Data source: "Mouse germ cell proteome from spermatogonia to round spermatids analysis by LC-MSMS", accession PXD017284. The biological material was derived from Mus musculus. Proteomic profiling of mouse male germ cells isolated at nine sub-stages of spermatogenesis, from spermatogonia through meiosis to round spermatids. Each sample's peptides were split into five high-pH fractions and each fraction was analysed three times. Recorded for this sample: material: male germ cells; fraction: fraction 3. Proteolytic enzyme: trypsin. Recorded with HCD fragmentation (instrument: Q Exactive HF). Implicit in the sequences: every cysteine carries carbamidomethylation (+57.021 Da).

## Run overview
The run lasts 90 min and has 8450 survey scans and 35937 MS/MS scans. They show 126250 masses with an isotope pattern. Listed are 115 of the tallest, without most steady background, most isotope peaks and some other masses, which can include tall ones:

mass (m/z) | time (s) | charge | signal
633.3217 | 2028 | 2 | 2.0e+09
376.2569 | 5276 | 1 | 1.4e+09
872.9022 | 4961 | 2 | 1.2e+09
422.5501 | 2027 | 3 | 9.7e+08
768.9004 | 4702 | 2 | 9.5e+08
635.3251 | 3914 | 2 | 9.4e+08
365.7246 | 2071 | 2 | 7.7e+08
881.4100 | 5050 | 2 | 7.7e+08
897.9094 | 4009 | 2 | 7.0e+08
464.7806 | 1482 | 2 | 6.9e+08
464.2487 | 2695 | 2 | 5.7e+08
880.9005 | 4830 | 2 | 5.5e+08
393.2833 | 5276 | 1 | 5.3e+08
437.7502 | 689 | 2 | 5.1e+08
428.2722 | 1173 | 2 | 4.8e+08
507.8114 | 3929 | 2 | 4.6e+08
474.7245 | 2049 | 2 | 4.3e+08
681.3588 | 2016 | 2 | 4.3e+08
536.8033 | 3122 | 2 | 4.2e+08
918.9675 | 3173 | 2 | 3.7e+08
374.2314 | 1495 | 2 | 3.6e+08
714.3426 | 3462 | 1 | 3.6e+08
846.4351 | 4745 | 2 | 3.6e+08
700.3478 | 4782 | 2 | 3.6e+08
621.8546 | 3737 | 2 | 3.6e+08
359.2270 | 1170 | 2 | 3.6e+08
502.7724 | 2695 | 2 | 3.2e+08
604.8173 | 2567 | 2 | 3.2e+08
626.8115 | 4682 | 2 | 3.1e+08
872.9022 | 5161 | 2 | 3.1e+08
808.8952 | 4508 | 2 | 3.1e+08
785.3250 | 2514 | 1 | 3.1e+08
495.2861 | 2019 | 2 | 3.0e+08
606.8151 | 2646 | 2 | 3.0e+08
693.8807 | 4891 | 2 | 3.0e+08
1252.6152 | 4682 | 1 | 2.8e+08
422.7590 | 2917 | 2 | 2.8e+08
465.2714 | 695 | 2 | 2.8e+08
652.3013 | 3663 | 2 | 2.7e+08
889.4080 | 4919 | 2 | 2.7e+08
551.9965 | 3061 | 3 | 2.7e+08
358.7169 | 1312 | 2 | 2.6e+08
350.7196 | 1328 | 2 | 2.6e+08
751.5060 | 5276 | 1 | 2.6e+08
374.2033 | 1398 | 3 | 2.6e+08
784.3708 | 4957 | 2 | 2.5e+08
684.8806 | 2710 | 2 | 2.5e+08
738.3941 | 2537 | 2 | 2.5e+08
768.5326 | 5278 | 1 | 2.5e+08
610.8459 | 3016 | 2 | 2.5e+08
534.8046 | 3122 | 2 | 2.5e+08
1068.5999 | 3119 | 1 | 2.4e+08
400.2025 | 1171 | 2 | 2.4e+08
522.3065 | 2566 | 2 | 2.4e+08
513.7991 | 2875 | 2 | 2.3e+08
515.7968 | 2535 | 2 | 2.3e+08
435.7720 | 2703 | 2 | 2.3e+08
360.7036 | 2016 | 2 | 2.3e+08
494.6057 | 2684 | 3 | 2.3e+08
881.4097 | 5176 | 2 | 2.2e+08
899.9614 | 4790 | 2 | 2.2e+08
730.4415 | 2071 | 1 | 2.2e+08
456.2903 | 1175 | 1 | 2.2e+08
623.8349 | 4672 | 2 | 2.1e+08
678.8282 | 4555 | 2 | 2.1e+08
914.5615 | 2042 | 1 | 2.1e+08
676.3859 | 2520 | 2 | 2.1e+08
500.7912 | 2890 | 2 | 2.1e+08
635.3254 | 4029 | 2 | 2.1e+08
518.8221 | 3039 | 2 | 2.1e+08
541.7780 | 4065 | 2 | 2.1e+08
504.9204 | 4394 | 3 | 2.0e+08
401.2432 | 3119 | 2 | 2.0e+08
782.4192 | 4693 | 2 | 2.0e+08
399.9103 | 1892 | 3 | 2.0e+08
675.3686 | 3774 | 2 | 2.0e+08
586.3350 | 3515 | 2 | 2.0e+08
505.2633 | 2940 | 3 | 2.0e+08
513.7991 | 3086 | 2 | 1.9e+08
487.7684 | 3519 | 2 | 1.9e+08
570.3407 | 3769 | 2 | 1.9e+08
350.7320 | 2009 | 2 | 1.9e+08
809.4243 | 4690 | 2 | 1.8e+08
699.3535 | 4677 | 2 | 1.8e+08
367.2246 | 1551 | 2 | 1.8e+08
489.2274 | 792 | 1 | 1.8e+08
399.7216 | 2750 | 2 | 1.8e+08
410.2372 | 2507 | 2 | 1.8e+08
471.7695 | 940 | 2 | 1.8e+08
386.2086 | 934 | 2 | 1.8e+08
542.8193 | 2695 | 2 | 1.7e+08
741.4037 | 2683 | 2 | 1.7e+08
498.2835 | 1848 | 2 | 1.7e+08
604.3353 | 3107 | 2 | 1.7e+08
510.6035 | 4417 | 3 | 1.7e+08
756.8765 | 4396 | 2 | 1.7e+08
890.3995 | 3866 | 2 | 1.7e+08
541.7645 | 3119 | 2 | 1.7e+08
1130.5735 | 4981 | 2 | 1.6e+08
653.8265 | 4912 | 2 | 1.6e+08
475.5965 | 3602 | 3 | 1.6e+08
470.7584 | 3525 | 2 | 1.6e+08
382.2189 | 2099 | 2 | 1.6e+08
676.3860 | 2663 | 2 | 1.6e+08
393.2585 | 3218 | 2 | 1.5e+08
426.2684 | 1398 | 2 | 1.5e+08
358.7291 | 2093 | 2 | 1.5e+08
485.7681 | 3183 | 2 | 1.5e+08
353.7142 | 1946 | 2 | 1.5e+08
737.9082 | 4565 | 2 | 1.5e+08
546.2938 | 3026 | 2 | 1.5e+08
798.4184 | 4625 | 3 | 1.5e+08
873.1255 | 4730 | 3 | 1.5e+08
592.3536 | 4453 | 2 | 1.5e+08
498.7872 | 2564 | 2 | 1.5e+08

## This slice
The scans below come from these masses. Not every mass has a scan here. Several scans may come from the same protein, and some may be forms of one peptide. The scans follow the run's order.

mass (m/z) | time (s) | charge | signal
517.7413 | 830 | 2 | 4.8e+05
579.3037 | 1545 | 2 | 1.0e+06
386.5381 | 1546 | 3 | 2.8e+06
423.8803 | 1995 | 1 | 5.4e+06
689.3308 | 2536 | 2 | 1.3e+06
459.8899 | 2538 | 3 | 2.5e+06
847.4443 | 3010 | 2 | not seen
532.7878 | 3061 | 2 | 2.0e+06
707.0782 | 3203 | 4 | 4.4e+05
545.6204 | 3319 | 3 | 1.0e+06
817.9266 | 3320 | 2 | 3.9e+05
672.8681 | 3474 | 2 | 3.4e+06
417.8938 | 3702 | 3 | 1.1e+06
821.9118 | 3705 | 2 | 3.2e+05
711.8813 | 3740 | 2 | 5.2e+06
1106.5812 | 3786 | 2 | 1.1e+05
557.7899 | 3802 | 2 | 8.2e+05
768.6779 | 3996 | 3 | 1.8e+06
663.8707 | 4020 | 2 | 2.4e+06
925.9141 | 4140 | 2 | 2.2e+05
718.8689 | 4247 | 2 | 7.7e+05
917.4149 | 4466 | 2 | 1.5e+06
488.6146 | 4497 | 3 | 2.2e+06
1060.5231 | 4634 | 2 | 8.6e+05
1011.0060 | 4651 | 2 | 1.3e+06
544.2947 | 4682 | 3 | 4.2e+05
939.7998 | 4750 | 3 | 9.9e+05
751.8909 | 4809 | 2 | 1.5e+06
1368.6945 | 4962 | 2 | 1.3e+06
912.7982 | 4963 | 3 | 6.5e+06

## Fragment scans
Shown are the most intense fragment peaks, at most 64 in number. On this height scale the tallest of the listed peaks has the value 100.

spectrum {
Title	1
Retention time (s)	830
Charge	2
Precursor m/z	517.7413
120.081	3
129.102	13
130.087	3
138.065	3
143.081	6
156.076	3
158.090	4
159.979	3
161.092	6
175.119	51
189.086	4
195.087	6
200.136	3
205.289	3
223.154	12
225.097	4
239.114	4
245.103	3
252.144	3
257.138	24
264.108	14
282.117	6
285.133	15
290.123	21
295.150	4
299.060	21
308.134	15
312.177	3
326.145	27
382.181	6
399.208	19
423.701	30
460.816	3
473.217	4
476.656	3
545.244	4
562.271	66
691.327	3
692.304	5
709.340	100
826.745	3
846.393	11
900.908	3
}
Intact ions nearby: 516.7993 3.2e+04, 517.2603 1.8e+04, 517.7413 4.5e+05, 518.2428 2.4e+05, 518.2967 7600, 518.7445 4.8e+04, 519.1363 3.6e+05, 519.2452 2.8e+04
Labelled peaks:
175.119  y1 +R
312.177  y2 +H
399.208  y3 +S
562.271  y4 +Y
709.340  y5 +F
846.393  y6 +H
423.701  y6^2
189.086  b2 +ST
326.145  b3 +H
473.217  b4 +F
158.090  y1-17
295.150  y2-17
382.181  y3-17
545.244  y4-17
691.327  y5-18
308.134  b3-18
161.092  a2
225.097  internal SH
239.114  internal TH
257.138  internal HF-28
285.133  internal HF
120.081  immonium F
Matches:
* STHFYSHR: secure, 99%
Source protein: Unconventional myosin-IXa (Myo9a, Q8C170)

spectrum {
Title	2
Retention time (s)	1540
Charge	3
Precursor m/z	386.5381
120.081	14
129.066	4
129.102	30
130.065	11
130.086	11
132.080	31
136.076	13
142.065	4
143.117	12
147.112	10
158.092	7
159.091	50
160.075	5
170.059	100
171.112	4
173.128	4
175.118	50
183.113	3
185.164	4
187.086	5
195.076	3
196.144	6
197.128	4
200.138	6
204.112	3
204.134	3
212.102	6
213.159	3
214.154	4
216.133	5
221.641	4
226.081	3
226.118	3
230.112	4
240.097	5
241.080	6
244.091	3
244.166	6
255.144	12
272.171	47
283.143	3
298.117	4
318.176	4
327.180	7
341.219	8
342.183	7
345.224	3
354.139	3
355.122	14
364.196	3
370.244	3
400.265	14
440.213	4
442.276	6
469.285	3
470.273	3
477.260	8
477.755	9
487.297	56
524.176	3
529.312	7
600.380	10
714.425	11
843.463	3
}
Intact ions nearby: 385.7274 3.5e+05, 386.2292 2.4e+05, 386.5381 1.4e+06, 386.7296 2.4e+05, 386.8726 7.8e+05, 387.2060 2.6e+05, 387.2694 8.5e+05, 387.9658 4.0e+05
Labelled peaks:
175.118  y1 +R
272.171  y2 +P
400.265  y3 +K
487.297  y4 +S
600.380  y5 +I
714.425  y6 +N
843.463  y7 +E
158.092  y1-17
255.144  y2-17
469.285  y4-18
470.273  y4-17
477.260  y8-18^2
477.755  y8-17^2
298.117  b2-17
216.133  internal SK
226.081  internal EN-18
244.091  internal EN
159.091  immonium W
Matches:
* WQENISKPR: secure, 99%
Source protein: ATPase PAAT (Paat, Q9D2Q3)

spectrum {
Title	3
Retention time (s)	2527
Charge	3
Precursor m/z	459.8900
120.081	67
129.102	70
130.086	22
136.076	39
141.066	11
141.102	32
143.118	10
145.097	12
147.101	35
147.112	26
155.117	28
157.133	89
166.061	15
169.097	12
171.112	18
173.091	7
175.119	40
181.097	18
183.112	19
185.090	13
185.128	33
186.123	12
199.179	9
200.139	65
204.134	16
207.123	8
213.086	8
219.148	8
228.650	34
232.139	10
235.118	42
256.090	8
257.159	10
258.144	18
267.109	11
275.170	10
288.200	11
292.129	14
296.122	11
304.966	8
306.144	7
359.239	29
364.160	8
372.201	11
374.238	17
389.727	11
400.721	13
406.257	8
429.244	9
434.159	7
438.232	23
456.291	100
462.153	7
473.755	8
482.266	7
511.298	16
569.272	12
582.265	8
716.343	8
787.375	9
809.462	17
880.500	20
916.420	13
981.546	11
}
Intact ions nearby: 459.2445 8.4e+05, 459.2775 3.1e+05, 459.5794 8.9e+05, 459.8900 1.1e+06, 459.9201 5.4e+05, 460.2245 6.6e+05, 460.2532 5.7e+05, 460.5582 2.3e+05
Labelled peaks:
147.112  y1 +K
275.170  y2 +Q
438.232  y3 +Y
569.272  y4 +M
716.343  y5 +F
787.375  y6 +A
916.420  y7 +E
129.102  y1-18
130.086  y1-17
257.159  y2-18
258.144  y2-17
200.139  a2
364.160  internal PHE
582.265  internal PHEAF
120.081  immonium F
136.076  immonium Y
Matches:
* NIPHEAFMYQK: secure, 99%
Source protein: 4'-phosphopantetheine phosphatase (Pank4, Q80YV4)
Further peaks fit a co-eluting peptide: ALDPTAGQLHGLGK, charge 3, m/z 459.92; its peaks: b2 185.128, y2 204.134, y4 374.238, y5 511.298, y8 809.462, y9 880.500, y10 981.546

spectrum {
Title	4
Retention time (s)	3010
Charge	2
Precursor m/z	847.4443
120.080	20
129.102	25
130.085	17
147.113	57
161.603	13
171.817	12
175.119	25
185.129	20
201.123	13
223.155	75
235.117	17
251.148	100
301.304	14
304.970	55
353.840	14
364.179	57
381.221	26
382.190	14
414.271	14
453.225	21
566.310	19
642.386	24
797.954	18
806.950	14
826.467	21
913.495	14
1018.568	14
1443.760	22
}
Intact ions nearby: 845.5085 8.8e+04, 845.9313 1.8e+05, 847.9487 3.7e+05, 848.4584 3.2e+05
Labelled peaks:
147.113  y1 +K
642.386  y6
826.467  y8 +PS
913.495  y9 +S
1443.760  y14
251.148  b2 +HL
382.190  b3 +M
453.225  b4 +A
566.310  b5 +L
129.102  y1-18
130.085  y1-17
364.179  b3-18
223.155  a2
185.129  internal AL
Matches:
* HLMALQSSPSPAVLDK: secure, 99%
Source protein: ATPase PAAT (Paat, Q9D2Q3)

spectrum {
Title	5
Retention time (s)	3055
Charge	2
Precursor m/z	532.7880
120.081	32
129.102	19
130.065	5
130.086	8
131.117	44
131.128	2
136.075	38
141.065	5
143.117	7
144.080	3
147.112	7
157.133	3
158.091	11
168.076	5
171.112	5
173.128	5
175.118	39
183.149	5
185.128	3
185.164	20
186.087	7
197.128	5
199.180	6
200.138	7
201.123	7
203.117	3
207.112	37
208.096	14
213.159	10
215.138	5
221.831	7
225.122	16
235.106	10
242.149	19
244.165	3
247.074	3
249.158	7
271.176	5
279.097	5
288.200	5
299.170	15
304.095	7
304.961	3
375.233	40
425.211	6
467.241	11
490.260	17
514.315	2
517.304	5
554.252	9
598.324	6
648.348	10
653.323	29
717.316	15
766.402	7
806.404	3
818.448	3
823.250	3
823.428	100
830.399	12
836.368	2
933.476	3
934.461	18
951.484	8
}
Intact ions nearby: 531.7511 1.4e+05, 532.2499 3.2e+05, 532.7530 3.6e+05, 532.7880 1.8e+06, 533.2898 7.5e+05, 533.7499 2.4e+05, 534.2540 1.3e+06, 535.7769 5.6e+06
Labelled peaks:
175.118  y1 +R
288.200  y2 +L
375.233  y3 +S
490.260  y4 +D
653.323  y5 +Y
766.402  y6 +L
823.428  y7 +G
951.484  y8 +Q
242.149  b2 +LQ
299.170  b3 +G
158.091  y1-17
806.404  y7-17
933.476  y8-18
934.461  y8-17
467.241  y8-18^2
225.122  b2-17
271.176  a3
143.117  internal GL-28
171.112  internal GL
173.128  internal SL-28
186.087  internal QG
201.123  internal SL
279.097  internal YD
136.075  immonium Y
Matches:
* LQGLYDSLR: secure, 99%
Source protein: E3 ubiquitin-protein ligase CCNB1IP1 (Ccnb1ip1, D3Z3K2)

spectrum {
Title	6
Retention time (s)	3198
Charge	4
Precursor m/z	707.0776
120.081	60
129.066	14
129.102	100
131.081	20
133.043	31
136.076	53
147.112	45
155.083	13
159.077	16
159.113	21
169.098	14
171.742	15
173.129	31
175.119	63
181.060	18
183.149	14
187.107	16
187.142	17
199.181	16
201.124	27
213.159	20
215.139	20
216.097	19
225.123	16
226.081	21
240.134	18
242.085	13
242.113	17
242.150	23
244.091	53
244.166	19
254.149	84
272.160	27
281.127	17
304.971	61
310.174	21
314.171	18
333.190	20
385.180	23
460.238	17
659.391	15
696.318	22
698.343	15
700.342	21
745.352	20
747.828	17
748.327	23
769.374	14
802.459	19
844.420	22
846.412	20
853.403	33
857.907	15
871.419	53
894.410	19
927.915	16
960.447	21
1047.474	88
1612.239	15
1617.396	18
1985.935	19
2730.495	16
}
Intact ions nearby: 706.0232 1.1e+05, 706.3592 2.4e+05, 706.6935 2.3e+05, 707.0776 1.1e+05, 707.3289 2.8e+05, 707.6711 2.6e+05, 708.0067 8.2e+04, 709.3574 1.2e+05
Labelled peaks:
175.119  y1 +R
333.190  y3 +GT
745.352  y7
846.412  y8 +T
960.447  y9 +N
1047.474  y10 +S
747.828  y14^2
927.915  y18^2
871.419  b8
240.134  b2-17
120.081  b2-18^2
169.098  b3-17^2
853.403  b8-18
700.342  b14-18^2
133.043  immonium C(cam)
748.327  y14^2 13C
Matches:
* KQPDSLDSVSSSVSSCLSNTTSSHGTR at M+1: probable, 90%
Source protein: Unconventional myosin-IXa (Myo9a, Q8C170)

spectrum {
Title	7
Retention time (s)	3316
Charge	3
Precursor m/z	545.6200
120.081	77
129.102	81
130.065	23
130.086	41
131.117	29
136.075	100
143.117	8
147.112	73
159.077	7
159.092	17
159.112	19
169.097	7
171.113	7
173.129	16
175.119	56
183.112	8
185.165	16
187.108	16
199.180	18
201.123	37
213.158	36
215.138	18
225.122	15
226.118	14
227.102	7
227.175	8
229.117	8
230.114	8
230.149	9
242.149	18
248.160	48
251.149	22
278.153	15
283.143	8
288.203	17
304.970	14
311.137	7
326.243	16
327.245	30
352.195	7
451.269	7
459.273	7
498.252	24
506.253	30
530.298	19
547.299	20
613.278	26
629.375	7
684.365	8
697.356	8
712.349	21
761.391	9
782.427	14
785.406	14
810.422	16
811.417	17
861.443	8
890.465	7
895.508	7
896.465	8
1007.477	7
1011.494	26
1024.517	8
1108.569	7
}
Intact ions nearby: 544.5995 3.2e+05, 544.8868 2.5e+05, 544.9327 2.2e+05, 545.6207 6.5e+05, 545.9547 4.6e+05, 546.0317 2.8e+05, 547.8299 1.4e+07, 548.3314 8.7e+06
Labelled peaks:
147.112  y1 +K
248.160  y2 +T
498.252  y4 +SY
613.278  y5 +D
712.349  y6 +V
1108.569  y9 +PWL
697.356  y11^2 +ER
761.391  y12^2 +Q
242.149  b2 +LQ
810.422  b6
129.102  y1-18
130.086  y1-17
230.149  y2-18
225.122  b2-17
782.427  a6
136.075  immonium Y
159.092  immonium W
Matches:
* LQERPWLVDSYTK: secure, 99%
Source protein: 4'-phosphopantetheine phosphatase (Pank4, Q80YV4)

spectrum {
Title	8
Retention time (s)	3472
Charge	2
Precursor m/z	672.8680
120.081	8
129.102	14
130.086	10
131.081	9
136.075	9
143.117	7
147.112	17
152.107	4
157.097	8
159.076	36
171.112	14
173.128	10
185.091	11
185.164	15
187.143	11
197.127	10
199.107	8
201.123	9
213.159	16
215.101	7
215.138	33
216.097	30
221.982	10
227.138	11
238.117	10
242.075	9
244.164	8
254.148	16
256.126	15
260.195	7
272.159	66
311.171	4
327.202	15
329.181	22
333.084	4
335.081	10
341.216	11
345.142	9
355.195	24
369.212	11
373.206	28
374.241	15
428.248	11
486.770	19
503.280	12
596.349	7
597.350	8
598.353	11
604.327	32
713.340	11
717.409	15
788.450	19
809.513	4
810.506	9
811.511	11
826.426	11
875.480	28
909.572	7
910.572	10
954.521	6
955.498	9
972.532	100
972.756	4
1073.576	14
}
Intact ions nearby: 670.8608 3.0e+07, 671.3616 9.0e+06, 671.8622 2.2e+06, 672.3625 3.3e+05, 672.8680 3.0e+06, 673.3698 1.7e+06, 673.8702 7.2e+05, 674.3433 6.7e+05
Labelled peaks:
147.112  y1 +K
260.195  y2 +L
374.241  y3 +N
503.280  y4 +E
604.327  y5 +T
717.409  y6 +I
788.450  y7 +A
875.480  y8 +S
972.532  y9 +P
486.770  y9^2
1073.576  y10 +T
159.076  b2 +TG
272.159  b3 +L
373.206  b4 +T
129.102  y1-18
130.086  y1-17
954.521  y9-18
955.498  y9-17
254.148  b3-18
355.195  b4-18
131.081  a2
244.164  a3
143.117  internal GL-28
157.097  internal PS-28
171.112  internal GL
185.091  internal PS
187.143  internal LT-28
197.127  internal LT-18
199.107  internal TP
215.138  internal LT
345.142  internal TEN
369.212  internal GLTP
Matches:
* TGLTPSAITENLK: secure, 99%
Source protein: ATPase PAAT (Paat, Q9D2Q3)

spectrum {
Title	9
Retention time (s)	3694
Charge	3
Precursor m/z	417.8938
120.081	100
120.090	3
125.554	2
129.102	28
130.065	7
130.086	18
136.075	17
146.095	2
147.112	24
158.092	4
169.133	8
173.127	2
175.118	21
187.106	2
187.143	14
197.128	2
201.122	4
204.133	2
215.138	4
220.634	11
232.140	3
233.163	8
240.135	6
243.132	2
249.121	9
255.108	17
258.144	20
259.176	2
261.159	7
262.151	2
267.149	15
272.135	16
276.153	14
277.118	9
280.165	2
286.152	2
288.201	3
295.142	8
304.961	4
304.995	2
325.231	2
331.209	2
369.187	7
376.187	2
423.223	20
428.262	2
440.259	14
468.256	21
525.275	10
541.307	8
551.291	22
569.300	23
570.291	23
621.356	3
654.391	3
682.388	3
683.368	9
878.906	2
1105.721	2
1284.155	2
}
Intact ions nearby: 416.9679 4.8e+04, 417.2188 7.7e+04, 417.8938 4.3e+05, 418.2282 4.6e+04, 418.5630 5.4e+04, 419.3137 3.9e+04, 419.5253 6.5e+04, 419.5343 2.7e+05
Labelled peaks:
147.112  y1 +K
276.153  y2 +E
423.223  y3 +F
570.291  y4 +F
683.368  y5 +L
272.135  b2 +DR
369.187  b3 +P
468.256  b4 +V
569.300  b5 +T
682.388  b6 +L
129.102  y1-18
130.086  y1-17
258.144  y2-18
255.108  b2-17
551.291  b5-18
440.259  a4
541.307  a5
654.391  a6
169.133  internal PV-28
173.127  internal VT-28
187.143  internal TL-28
197.128  internal PV
201.122  internal VT
215.138  internal TL
233.163  internal LF-28
249.121  internal FE-28
261.159  internal LF
267.149  internal FF-28
277.118  internal FE
295.142  internal FF
120.081  immonium F
Matches:
* DRPVTLFFEK: secure, 99%
Source protein: Unconventional myosin-IXa (Myo9a, Q8C170)

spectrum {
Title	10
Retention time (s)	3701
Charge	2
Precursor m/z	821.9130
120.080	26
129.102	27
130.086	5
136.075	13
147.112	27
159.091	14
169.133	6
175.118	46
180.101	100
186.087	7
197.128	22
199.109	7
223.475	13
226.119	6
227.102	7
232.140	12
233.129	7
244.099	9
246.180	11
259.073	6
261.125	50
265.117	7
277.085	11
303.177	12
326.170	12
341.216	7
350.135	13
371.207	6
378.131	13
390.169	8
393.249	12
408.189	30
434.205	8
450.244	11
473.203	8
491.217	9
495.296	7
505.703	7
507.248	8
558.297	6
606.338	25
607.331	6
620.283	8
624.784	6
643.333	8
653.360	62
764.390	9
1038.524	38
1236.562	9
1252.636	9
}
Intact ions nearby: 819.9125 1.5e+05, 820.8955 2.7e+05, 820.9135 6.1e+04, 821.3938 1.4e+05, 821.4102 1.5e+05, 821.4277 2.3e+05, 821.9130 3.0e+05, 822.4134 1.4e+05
Labelled peaks:
147.112  y1 +K
246.180  y2 +V
393.249  y3 +F
653.360  y5 +PY
1038.524  y9
1252.636  y11 +TL
261.125  b2 +LM[+15.9949]
390.169  b3 +E
491.217  b4 +T
129.102  y1-18
130.086  y1-17
764.390  y6-18
197.128  b2-64
326.170  b3-64
473.203  b4-18
233.129  a2
378.131  internal M[+15.9949]ET
408.189  internal PYF
120.080  immonium F
136.075  immonium Y
Matches:
* LM[+15.9949]ETLGQAEPYFVK at M+1: secure, 99%
Source protein: Unconventional myosin-IXa (Myo9a, Q8C170)

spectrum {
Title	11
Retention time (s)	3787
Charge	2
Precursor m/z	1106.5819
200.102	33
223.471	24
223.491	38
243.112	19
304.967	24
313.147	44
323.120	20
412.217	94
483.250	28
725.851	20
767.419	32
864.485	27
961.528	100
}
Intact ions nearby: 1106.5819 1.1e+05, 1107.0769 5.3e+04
Labelled peaks:
767.419  y7
864.485  y8 +P
961.528  y9 +P
313.147  b3 +[+42.0106]-AAQ
412.217  b4 +V
483.250  b5 +A
200.102  internal AQ
Matches:
* [+42.0106]-AAQVAPAAASSLGNPPPPPSELK: probable, 90%
Source protein: AT-rich interactive domain-containing protein 1A (Arid1a, A2BH40)

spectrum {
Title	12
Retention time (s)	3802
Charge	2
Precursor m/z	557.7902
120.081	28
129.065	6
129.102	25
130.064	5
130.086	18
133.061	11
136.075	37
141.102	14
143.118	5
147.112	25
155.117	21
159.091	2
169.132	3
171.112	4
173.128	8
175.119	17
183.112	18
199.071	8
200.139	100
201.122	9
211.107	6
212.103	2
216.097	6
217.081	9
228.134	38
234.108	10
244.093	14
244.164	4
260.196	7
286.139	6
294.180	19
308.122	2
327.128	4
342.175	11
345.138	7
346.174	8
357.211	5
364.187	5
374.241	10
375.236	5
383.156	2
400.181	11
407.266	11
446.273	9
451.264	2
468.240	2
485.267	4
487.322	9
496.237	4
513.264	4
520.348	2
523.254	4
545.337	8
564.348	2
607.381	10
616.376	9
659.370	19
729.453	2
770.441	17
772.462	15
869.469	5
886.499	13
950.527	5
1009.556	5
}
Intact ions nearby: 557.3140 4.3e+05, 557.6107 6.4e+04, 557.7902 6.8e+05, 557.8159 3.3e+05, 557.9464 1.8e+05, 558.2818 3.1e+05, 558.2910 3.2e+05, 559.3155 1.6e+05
Labelled peaks:
147.112  y1 +K
294.180  y2 +F
407.266  y3 +L
520.348  y4 +I
607.381  y5 +S
770.441  y6 +Y
217.081  b2 +TN[+0.9840]
345.138  b3 +Q
129.102  y1-18
130.086  y1-17
199.071  b2-18
327.128  b3-18
346.174  internal YSI-18
364.187  internal YSI
374.241  internal ILF
120.081  immonium F
136.075  immonium Y
Matches:
* TN[+0.9840]QYSILFK: secure, 98%
Source protein: Superkiller complex protein 8 (Skic8, Q9ERF3)

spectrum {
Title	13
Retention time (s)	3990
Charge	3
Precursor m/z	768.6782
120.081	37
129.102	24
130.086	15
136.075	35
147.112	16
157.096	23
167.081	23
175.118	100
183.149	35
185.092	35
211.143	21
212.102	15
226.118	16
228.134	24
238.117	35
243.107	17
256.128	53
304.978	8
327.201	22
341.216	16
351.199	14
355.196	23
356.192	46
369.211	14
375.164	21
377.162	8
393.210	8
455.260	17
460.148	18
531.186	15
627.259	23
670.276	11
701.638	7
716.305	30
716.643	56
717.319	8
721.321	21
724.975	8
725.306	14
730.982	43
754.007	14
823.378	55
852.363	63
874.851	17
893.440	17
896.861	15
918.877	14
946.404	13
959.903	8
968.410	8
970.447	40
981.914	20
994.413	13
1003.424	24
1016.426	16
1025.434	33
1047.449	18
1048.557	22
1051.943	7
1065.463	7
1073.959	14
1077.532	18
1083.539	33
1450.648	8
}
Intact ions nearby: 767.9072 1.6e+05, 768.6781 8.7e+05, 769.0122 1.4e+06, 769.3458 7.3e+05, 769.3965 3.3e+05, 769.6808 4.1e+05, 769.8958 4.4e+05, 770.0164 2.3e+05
Labelled peaks:
175.118  y1 +R
721.321  y6
852.363  y7 +M
918.877  y16^2
968.410  y17^2 +V
1047.449  y19^2 +SA
730.982  y20^3 +P
211.143  b2 +IP
369.211  b4 +SA
959.903  y17-17^2
351.199  b4-18
183.149  a2
341.216  a4
228.134  internal AVG
238.117  internal PSA-18
256.128  internal PSA
355.196  internal PSAV
136.075  immonium Y
Matches:
* IPSAVGYQPTLATDMGTMQER, carrying a calcium ion in place of two protons (+37.947 Da) at an undetermined site: uncertain, 40%
Source protein: ATP synthase F(1) complex catalytic subunit beta, mitochondrial (Atp5f1b, P56480), if the peptide is right

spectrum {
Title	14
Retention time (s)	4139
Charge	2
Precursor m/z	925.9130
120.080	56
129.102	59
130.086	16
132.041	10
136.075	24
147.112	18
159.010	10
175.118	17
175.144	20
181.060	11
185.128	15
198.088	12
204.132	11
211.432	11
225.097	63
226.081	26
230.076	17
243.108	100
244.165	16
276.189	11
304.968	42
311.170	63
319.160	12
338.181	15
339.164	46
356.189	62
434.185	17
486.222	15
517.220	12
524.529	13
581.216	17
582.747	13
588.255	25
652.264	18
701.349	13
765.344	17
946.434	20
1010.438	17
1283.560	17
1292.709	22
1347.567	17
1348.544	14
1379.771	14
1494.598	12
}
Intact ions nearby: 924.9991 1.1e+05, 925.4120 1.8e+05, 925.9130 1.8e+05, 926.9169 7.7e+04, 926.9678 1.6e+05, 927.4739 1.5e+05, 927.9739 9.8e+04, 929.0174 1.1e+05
Labelled peaks:
147.112  y1 +K
204.132  y2 +G
319.160  y3 +D
434.185  y4 +D
581.216  y5 +M[+15.9949]
652.264  y6 +A
765.344  y7 +L
1010.438  y10 +SSA
1347.567  y13 +SSY
243.108  b2 +QN
356.189  b3 +I
129.102  y1-18
130.086  y1-17
517.220  y5-64
588.255  y6-64
1283.560  y13-64
225.097  b2-18
226.081  b2-17
338.181  b3-18
339.164  b3-17
185.128  internal AL
120.080  immonium F
136.075  immonium Y
Matches:
* QNIFSSYSSALAM[+15.9949]DDGK at M+1: secure, 99%
Source protein: Unconventional myosin-IXa (Myo9a, Q8C170)

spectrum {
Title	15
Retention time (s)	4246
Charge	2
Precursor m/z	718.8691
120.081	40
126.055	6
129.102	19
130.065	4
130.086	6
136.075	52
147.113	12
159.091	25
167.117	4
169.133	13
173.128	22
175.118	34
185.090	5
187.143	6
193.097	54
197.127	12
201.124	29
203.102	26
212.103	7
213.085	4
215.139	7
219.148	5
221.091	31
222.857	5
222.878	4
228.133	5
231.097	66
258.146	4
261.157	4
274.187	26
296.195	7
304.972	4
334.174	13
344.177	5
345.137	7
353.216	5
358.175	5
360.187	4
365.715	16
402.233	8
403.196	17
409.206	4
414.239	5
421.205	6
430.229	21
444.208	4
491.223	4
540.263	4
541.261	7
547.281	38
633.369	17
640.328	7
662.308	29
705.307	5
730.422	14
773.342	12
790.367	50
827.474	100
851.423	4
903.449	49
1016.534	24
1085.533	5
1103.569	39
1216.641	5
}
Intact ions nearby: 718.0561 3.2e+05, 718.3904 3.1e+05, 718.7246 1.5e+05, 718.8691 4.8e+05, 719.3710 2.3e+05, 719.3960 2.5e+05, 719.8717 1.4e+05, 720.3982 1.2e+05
Labelled peaks:
175.118  y1 +R
274.187  y2 +V
547.281  y5 +SGE
662.308  y6 +D
790.367  y7 +Q
903.449  y8 +L
1016.534  y9 +L
1103.569  y10 +S
1216.641  y11 +L
221.091  b2 +GY
334.174  b3 +L
421.205  b4 +S
773.342  y7-17
403.196  b4-18
193.097  a2
173.128  internal LS-28
201.124  internal LS
444.208  internal LQDS
136.075  immonium Y
Matches:
* GYLSLLQDSGEVR: secure, 99%
Source protein: Eukaryotic translation initiation factor 5A-1 (Eif5a, P63242)

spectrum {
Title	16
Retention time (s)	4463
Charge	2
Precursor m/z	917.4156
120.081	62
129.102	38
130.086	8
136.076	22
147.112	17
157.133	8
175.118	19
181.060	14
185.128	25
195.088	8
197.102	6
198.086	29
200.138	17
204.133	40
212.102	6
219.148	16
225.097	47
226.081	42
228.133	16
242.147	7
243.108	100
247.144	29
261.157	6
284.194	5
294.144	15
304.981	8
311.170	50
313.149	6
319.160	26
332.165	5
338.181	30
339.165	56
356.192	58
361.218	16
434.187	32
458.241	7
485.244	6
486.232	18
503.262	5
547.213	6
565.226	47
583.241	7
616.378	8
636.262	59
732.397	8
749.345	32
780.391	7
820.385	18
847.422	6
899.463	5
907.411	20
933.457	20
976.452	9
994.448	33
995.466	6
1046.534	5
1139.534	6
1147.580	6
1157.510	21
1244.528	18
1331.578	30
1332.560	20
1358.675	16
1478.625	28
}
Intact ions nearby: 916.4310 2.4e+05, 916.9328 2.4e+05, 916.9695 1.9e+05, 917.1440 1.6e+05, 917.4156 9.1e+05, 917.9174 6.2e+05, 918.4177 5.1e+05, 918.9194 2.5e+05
Labelled peaks:
147.112  y1 +K
204.133  y2 +G
319.160  y3 +D
434.187  y4 +D
565.226  y5 +M
636.262  y6 +A
749.345  y7 +L
820.385  y8 +A
907.411  y9 +S
994.448  y10 +S
1157.510  y11 +Y
1331.578  y13 +SS
243.108  b2 +QN
356.192  b3 +I
503.262  b4 +F
129.102  y1-18
130.086  y1-17
547.213  y5-18
225.097  b2-18
226.081  b2-17
338.181  b3-18
339.165  b3-17
485.244  b4-18
486.232  b4-17
157.133  internal AL-28
185.128  internal AL
200.138  internal NI-28
228.133  internal NI
261.157  internal IF
120.081  immonium F
136.076  immonium Y
Matches:
* QNIFSSYSSALAMDDGK: secure, 99%
Source protein: Unconventional myosin-IXa (Myo9a, Q8C170)

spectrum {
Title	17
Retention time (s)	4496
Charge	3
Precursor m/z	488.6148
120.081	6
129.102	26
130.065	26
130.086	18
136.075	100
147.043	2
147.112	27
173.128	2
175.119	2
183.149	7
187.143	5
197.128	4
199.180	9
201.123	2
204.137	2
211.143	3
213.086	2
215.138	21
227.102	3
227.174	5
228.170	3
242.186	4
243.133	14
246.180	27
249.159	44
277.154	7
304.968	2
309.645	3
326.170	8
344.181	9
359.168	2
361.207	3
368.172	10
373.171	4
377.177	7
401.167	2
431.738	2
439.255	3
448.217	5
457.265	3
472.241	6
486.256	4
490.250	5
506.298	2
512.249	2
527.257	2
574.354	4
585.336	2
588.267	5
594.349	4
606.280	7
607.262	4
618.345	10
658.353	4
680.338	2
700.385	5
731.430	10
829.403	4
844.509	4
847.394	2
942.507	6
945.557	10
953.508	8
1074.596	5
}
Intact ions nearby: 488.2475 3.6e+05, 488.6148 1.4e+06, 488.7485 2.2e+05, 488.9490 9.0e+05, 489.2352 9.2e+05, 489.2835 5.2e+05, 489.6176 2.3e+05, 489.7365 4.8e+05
Labelled peaks:
147.112  y1 +K
246.180  y2 +V
361.207  y3 +D
490.250  y4 +E
618.345  y5 +K
731.430  y6 +L
844.509  y7 +L
945.557  y8 +T
1074.596  y9 +E
594.349  y10^2 +L
277.154  b2 +YI
129.102  y1-18
130.086  y1-17
228.170  y2-18
344.181  y3-17
472.241  y4-18
585.336  y10-18^2
249.159  a2
187.143  internal TL-28
197.128  internal TL-18
199.180  internal IL-28
215.138  internal TL
227.174  internal IL
242.186  internal LK
243.133  internal LE
373.171  internal KED
457.265  internal ILET
486.256  internal LKED
136.075  immonium Y
Matches:
* YILETLLKEDVK: secure, 99%
Source protein: Aspartate--tRNA ligase, mitochondrial (Dars2, Q8BIP0)

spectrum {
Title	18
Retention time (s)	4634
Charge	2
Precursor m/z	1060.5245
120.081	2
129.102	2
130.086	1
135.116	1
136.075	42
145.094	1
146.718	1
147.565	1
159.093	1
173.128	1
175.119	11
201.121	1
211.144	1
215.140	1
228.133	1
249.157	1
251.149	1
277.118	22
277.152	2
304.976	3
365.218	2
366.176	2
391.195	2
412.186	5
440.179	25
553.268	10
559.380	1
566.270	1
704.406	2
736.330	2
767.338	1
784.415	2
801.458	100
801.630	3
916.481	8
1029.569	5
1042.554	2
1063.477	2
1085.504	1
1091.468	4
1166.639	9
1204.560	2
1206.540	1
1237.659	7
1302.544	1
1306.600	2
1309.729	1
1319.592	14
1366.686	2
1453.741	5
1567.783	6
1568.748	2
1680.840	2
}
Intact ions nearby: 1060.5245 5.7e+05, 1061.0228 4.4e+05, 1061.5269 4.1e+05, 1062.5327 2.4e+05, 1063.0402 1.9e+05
Labelled peaks:
175.119  y1 +R
704.406  y6
801.458  y7 +P
916.481  y8 +D
1029.569  y9 +L
1166.639  y10 +H
1237.659  y11 +A
1453.741  y13 +SE
1567.783  y14 +N
1680.840  y15 +L
277.118  b2 +[+42.0106]-AY
440.179  b3 +Y
553.268  b4 +L
1091.468  b9
1204.560  b10 +L
1319.592  b11 +D
736.330  b6-18
1302.544  b11-17
412.186  a3
1063.477  a9
211.144  internal PI
228.133  internal LN
249.157  internal YL-28
251.149  internal HL
277.152  internal YL
365.218  internal PGPI
366.176  internal HLD
391.195  internal YLN
136.075  immonium Y
Matches:
* [+42.0106]-AYYLNSEAHLDPGPIYVR: secure, 99%
Source protein: Leucine-rich repeat-containing protein 42 (Lrrc42, Q8R2U7)

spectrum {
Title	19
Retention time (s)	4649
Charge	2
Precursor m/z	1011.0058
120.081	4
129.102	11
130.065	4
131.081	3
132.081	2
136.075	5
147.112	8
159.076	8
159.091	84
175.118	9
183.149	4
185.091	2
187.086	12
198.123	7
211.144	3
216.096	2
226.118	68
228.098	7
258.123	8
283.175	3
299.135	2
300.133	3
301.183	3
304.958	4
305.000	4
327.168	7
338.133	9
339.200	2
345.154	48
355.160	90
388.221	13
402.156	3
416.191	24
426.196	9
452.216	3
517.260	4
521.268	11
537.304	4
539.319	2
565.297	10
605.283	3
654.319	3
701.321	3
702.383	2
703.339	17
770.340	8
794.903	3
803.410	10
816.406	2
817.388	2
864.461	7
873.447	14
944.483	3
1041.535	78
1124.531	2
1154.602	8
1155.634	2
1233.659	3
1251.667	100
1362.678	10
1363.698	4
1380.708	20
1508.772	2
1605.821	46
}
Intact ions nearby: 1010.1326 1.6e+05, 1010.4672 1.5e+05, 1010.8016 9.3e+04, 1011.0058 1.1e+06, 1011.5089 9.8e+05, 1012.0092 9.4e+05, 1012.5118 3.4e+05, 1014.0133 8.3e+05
Labelled peaks:
147.112  y1 +K
301.183  y3 +GP
388.221  y4 +S
517.260  y5 +E
703.339  y6 +W
873.447  y8 +GL
944.483  y9 +A
1041.535  y10 +P
521.268  y10^2
1154.602  y11 +L
1251.667  y12 +P
1380.708  y13 +E
1508.772  y14 +Q
1605.821  y15 +P
803.410  y15^2
159.076  b2 +SA
345.154  b3 +W
416.191  b4 +A
770.340  b7 +PQE
129.102  y1-18
283.175  y3-18
1233.659  y12-18
1363.698  y13-17
794.903  y15-17^2
131.081  a2
183.149  internal PL-28
198.123  internal PQ-28
211.144  internal PL
226.118  internal PQ
258.123  internal AW
339.200  internal LPAG
355.160  internal PQE
426.196  internal APQE
565.297  internal PQEPL
654.319  internal PAGLWE
159.091  immonium W
Matches:
* SAWAPQEPLPAGLWESGPK: secure, 99%
Source protein: Sterol regulatory element-binding protein cleavage-activating protein (Scap, Q6GQT6)

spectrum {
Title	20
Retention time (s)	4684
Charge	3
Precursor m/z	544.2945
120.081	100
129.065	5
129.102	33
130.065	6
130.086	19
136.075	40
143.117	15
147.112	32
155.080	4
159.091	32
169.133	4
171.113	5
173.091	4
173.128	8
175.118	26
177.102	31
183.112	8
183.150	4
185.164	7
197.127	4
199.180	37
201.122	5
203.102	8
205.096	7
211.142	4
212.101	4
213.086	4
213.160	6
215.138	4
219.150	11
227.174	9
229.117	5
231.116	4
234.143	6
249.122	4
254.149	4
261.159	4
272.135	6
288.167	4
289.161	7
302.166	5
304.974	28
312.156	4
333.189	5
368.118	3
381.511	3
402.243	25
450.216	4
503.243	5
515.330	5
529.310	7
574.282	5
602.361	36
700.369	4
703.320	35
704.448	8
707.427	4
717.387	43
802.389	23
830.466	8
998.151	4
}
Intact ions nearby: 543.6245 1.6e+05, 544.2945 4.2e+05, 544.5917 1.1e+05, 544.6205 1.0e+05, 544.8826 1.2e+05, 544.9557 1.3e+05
Labelled peaks:
175.118  y1 +R
289.161  y2 +N
402.243  y3 +I
515.330  y4 +L
602.361  y5 +S
717.387  y6 +D
830.466  y7 +I
272.135  y2-17
700.369  y6-17
Matches:
* KNSTAAEVIDSLINR: secure, 99%
Source protein: Unconventional myosin-IXa (Myo9a, Q8C170)

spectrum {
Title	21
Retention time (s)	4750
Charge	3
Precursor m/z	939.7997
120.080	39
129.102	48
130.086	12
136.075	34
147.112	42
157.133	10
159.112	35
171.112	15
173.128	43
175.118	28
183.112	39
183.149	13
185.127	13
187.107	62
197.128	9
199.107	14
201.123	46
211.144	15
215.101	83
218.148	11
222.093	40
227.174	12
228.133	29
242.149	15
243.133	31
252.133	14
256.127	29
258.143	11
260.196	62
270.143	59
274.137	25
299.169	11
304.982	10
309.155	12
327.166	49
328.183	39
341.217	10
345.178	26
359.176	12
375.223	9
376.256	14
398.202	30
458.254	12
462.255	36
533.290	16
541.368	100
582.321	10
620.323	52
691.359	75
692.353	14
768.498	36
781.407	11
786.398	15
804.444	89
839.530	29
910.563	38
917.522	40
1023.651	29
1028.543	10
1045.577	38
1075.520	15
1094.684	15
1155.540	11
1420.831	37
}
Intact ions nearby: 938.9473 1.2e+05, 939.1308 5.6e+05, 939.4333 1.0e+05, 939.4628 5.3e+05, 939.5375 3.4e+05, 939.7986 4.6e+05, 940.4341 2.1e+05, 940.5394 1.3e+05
Labelled peaks:
147.112  y1 +K
260.196  y2 +L
375.223  y3 +D
462.255  y4 +S
533.290  y5 +A
620.323  y6 +S
691.359  y7 +A
804.444  y8 +I
917.522  y9 +I
1045.577  y10 +Q
201.123  b2 +IS
458.254  b5 +SVA
129.102  y1-18
130.086  y1-17
258.143  y5-18^2
786.398  y15-17^2
183.112  b2-18
270.143  b3-18
173.128  a2
256.127  internal SSV-18
274.137  internal SSV
341.217  internal VQI
345.178  internal SSVA
Matches:
* ISSVALDSMHWQNDSVQIIASASDLK at M+2: probable, 90%
Source protein: Unconventional myosin-IXa (Myo9a, Q8C170)

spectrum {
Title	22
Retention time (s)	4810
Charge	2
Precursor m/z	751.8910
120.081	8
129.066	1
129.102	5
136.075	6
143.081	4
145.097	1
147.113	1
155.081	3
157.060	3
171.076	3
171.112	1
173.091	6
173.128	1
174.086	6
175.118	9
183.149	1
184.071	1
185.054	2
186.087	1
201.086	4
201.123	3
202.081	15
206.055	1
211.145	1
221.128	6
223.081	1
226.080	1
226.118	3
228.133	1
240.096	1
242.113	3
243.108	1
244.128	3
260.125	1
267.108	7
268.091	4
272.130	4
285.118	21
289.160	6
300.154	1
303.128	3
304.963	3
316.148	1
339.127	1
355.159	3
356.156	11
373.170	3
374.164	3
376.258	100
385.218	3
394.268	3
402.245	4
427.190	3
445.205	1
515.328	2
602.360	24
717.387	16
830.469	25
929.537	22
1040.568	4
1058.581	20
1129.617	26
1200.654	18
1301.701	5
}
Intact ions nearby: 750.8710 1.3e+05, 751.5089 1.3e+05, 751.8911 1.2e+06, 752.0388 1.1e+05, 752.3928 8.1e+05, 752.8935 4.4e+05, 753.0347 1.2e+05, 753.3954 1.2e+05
Compared with scan 20, this peptide measures about 128.09 Da lighter. Shared peaks include scan 20's y1, y2, y3, y4, y5, y6 and y7.
Labelled peaks:
175.118  y1 +R
289.160  y2 +N
402.245  y3 +I
515.328  y4 +L
602.360  y5 +S
717.387  y6 +D
830.469  y7 +I
929.537  y8 +V
1058.581  y9 +E
1129.617  y10 +A
1200.654  y11 +A
1301.701  y12 +T
202.081  b2 +NS
303.128  b3 +T
374.164  b4 +A
445.205  b5 +A
385.218  y3-17
1040.568  y9-18
184.071  b2-18
185.054  b2-17
285.118  b3-18
356.156  b4-18
427.190  b5-18
174.086  a2
143.081  internal AA
145.097  internal TA-28
155.081  internal TA-18
173.091  internal TA
173.128  internal SL-28
201.086  internal AE
201.123  internal SL
226.118  internal TAA-18
228.133  internal IN
242.113  internal STA-18
244.128  internal TAA
260.125  internal STA
300.154  internal AEV
316.148  internal IDS
373.170  internal TAAE
Matches:
* NSTAAEVIDSLINR: secure, 99%
Source protein: Unconventional myosin-IXa (Myo9a, Q8C170)

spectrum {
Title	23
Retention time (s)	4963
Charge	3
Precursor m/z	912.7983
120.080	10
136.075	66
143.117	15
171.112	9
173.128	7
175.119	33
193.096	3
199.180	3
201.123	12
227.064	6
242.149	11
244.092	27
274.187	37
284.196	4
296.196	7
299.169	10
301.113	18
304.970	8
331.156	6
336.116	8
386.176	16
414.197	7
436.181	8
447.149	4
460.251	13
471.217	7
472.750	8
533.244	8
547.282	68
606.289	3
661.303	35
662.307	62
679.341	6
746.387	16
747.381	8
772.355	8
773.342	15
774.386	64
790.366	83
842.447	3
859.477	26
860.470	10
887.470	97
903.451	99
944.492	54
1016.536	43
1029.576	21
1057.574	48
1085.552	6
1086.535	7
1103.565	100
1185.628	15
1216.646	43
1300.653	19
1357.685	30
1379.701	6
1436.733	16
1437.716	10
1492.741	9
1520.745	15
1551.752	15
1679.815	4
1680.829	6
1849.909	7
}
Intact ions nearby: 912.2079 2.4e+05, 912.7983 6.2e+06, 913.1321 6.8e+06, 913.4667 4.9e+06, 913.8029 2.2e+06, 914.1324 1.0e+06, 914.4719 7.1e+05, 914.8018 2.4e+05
Against scan 15, the neutral mass is about 1299.65 Da heavier. Recurring here: that scan's y2, y5, y6, y7, y8, y9, y10 and y11. Shifted by that mass: that scan's b2 to 1520.745 (b13 here).
Labelled peaks:
175.119  y1 +R
274.187  y2 +V
460.251  y4 +GE
547.282  y5 +S
662.307  y6 +D
790.366  y7 +Q
903.451  y8 +L
1016.536  y9 +L
1103.565  y10 +S
1216.646  y11 +L
1379.701  y12 +Y
1436.733  y13 +G
1551.752  y14 +D
1679.815  y15 +Q
1849.909  y17 +GI
386.176  b3 +RND
533.244  b4 +F
661.303  b5 +Q
331.156  b5^2
774.386  b6 +L
887.470  b7 +I
944.492  b8 +G
472.750  b8^2
1057.574  b9 +I
1185.628  b10 +Q
1300.653  b11 +D
1357.685  b12 +G
679.341  b12^2
1520.745  b13 +Y
772.355  y7-18
773.342  y7-17
1085.552  y10-18
1086.535  y10-17
746.387  a6
859.477  a7
1029.576  a9
1492.741  a13
143.117  internal IG-28
171.112  internal IG
173.128  internal LS-28
201.123  internal LS
242.149  internal QL
244.092  internal QD
284.196  internal LIG
299.169  internal GIQ
301.113  internal QDG
336.116  internal DGY
414.197  internal GIQD
120.080  immonium F
136.075  immonium Y
1680.829  y15 13C
Matches:
* RNDFQLIGIQDGYLSLLQDSGEVR: secure, 99%
Source protein: Eukaryotic translation initiation factor 5A-1 (Eif5a, P63242)

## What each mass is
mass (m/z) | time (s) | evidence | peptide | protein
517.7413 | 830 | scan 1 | STHFYSHR | Myo9a
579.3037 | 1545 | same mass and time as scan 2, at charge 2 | WQENISKPR | Paat
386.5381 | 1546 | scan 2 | WQENISKPR | Paat
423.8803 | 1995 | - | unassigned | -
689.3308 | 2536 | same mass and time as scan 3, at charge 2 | NIPHEAFMYQK | Pank4
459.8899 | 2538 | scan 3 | NIPHEAFMYQK | Pank4
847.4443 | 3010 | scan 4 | HLMALQSSPSPAVLDK | Paat
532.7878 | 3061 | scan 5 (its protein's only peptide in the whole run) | LQGLYDSLR | Ccnb1ip1 (rests on one peptide)
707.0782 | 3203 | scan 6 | KQPDSLDSVSSSVSSCLSNTTSSHGTR at M+1 | Myo9a
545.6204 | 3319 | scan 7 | LQERPWLVDSYTK | Pank4
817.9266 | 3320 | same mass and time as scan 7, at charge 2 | LQERPWLVDSYTK | Pank4
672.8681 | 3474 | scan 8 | TGLTPSAITENLK | Paat
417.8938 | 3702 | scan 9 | DRPVTLFFEK | Myo9a
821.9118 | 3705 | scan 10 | LM[+15.9949]ETLGQAEPYFVK at M+1 | Myo9a
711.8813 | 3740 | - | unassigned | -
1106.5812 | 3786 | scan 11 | [+42.0106]-AAQVAPAAASSLGNPPPPPSELK | Arid1a
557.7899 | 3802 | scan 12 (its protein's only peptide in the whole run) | TN[+0.9840]QYSILFK | Skic8 (rests on one peptide)
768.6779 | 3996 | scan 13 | IPSAVGYQPTLATDMGTMQER + a calcium ion in place of two protons (+37.947 Da) (site open) (only a guess) | Atp5f1b, if the peptide is right
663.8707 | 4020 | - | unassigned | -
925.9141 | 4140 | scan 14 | QNIFSSYSSALAM[+15.9949]DDGK at M+1 | Myo9a
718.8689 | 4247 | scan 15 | GYLSLLQDSGEVR | Eif5a
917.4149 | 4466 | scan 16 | QNIFSSYSSALAMDDGK | Myo9a
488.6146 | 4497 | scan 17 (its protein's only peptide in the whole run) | YILETLLKEDVK | Dars2 (rests on one peptide)
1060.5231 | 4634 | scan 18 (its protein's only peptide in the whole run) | [+42.0106]-AYYLNSEAHLDPGPIYVR | Lrrc42 (rests on one peptide)
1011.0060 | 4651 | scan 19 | SAWAPQEPLPAGLWESGPK | Scap
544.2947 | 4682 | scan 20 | KNSTAAEVIDSLINR | Myo9a
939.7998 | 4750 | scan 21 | ISSVALDSMHWQNDSVQIIASASDLK at M+2 | Myo9a
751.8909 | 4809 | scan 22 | NSTAAEVIDSLINR | Myo9a
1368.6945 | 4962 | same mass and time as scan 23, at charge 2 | RNDFQLIGIQDGYLSLLQDSGEVR | Eif5a
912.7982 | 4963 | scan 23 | RNDFQLIGIQDGYLSLLQDSGEVR | Eif5a

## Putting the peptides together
- Scans 1, 6, 9, 10, 14, 16, 20, 21 and 22: 8 peptides of Unconventional myosin-IXa (Myo9a, Q8C170). These scans cover residues 38-52, 902-915, 1608-1617, 1659-1666, 1843-1868, 1905-1921 and 2416-2442 of its 2542 residues.
- Scans 2, 4 and 8: 3 peptides of ATPase PAAT (Paat, Q9D2Q3). These scans cover residues 236-251, 261-273 and 352-360 of its 444 residues.
- Scans 3 and 7: 2 peptides of 4'-phosphopantetheine phosphatase (Pank4, Q80YV4). These scans cover residues 161-171 and 593-605 of its 820 residues.
- Scans 15 and 23: 2 peptides of Eukaryotic translation initiation factor 5A-1 (Eif5a, P63242). These scans cover residues 86-109 of its 154 residues.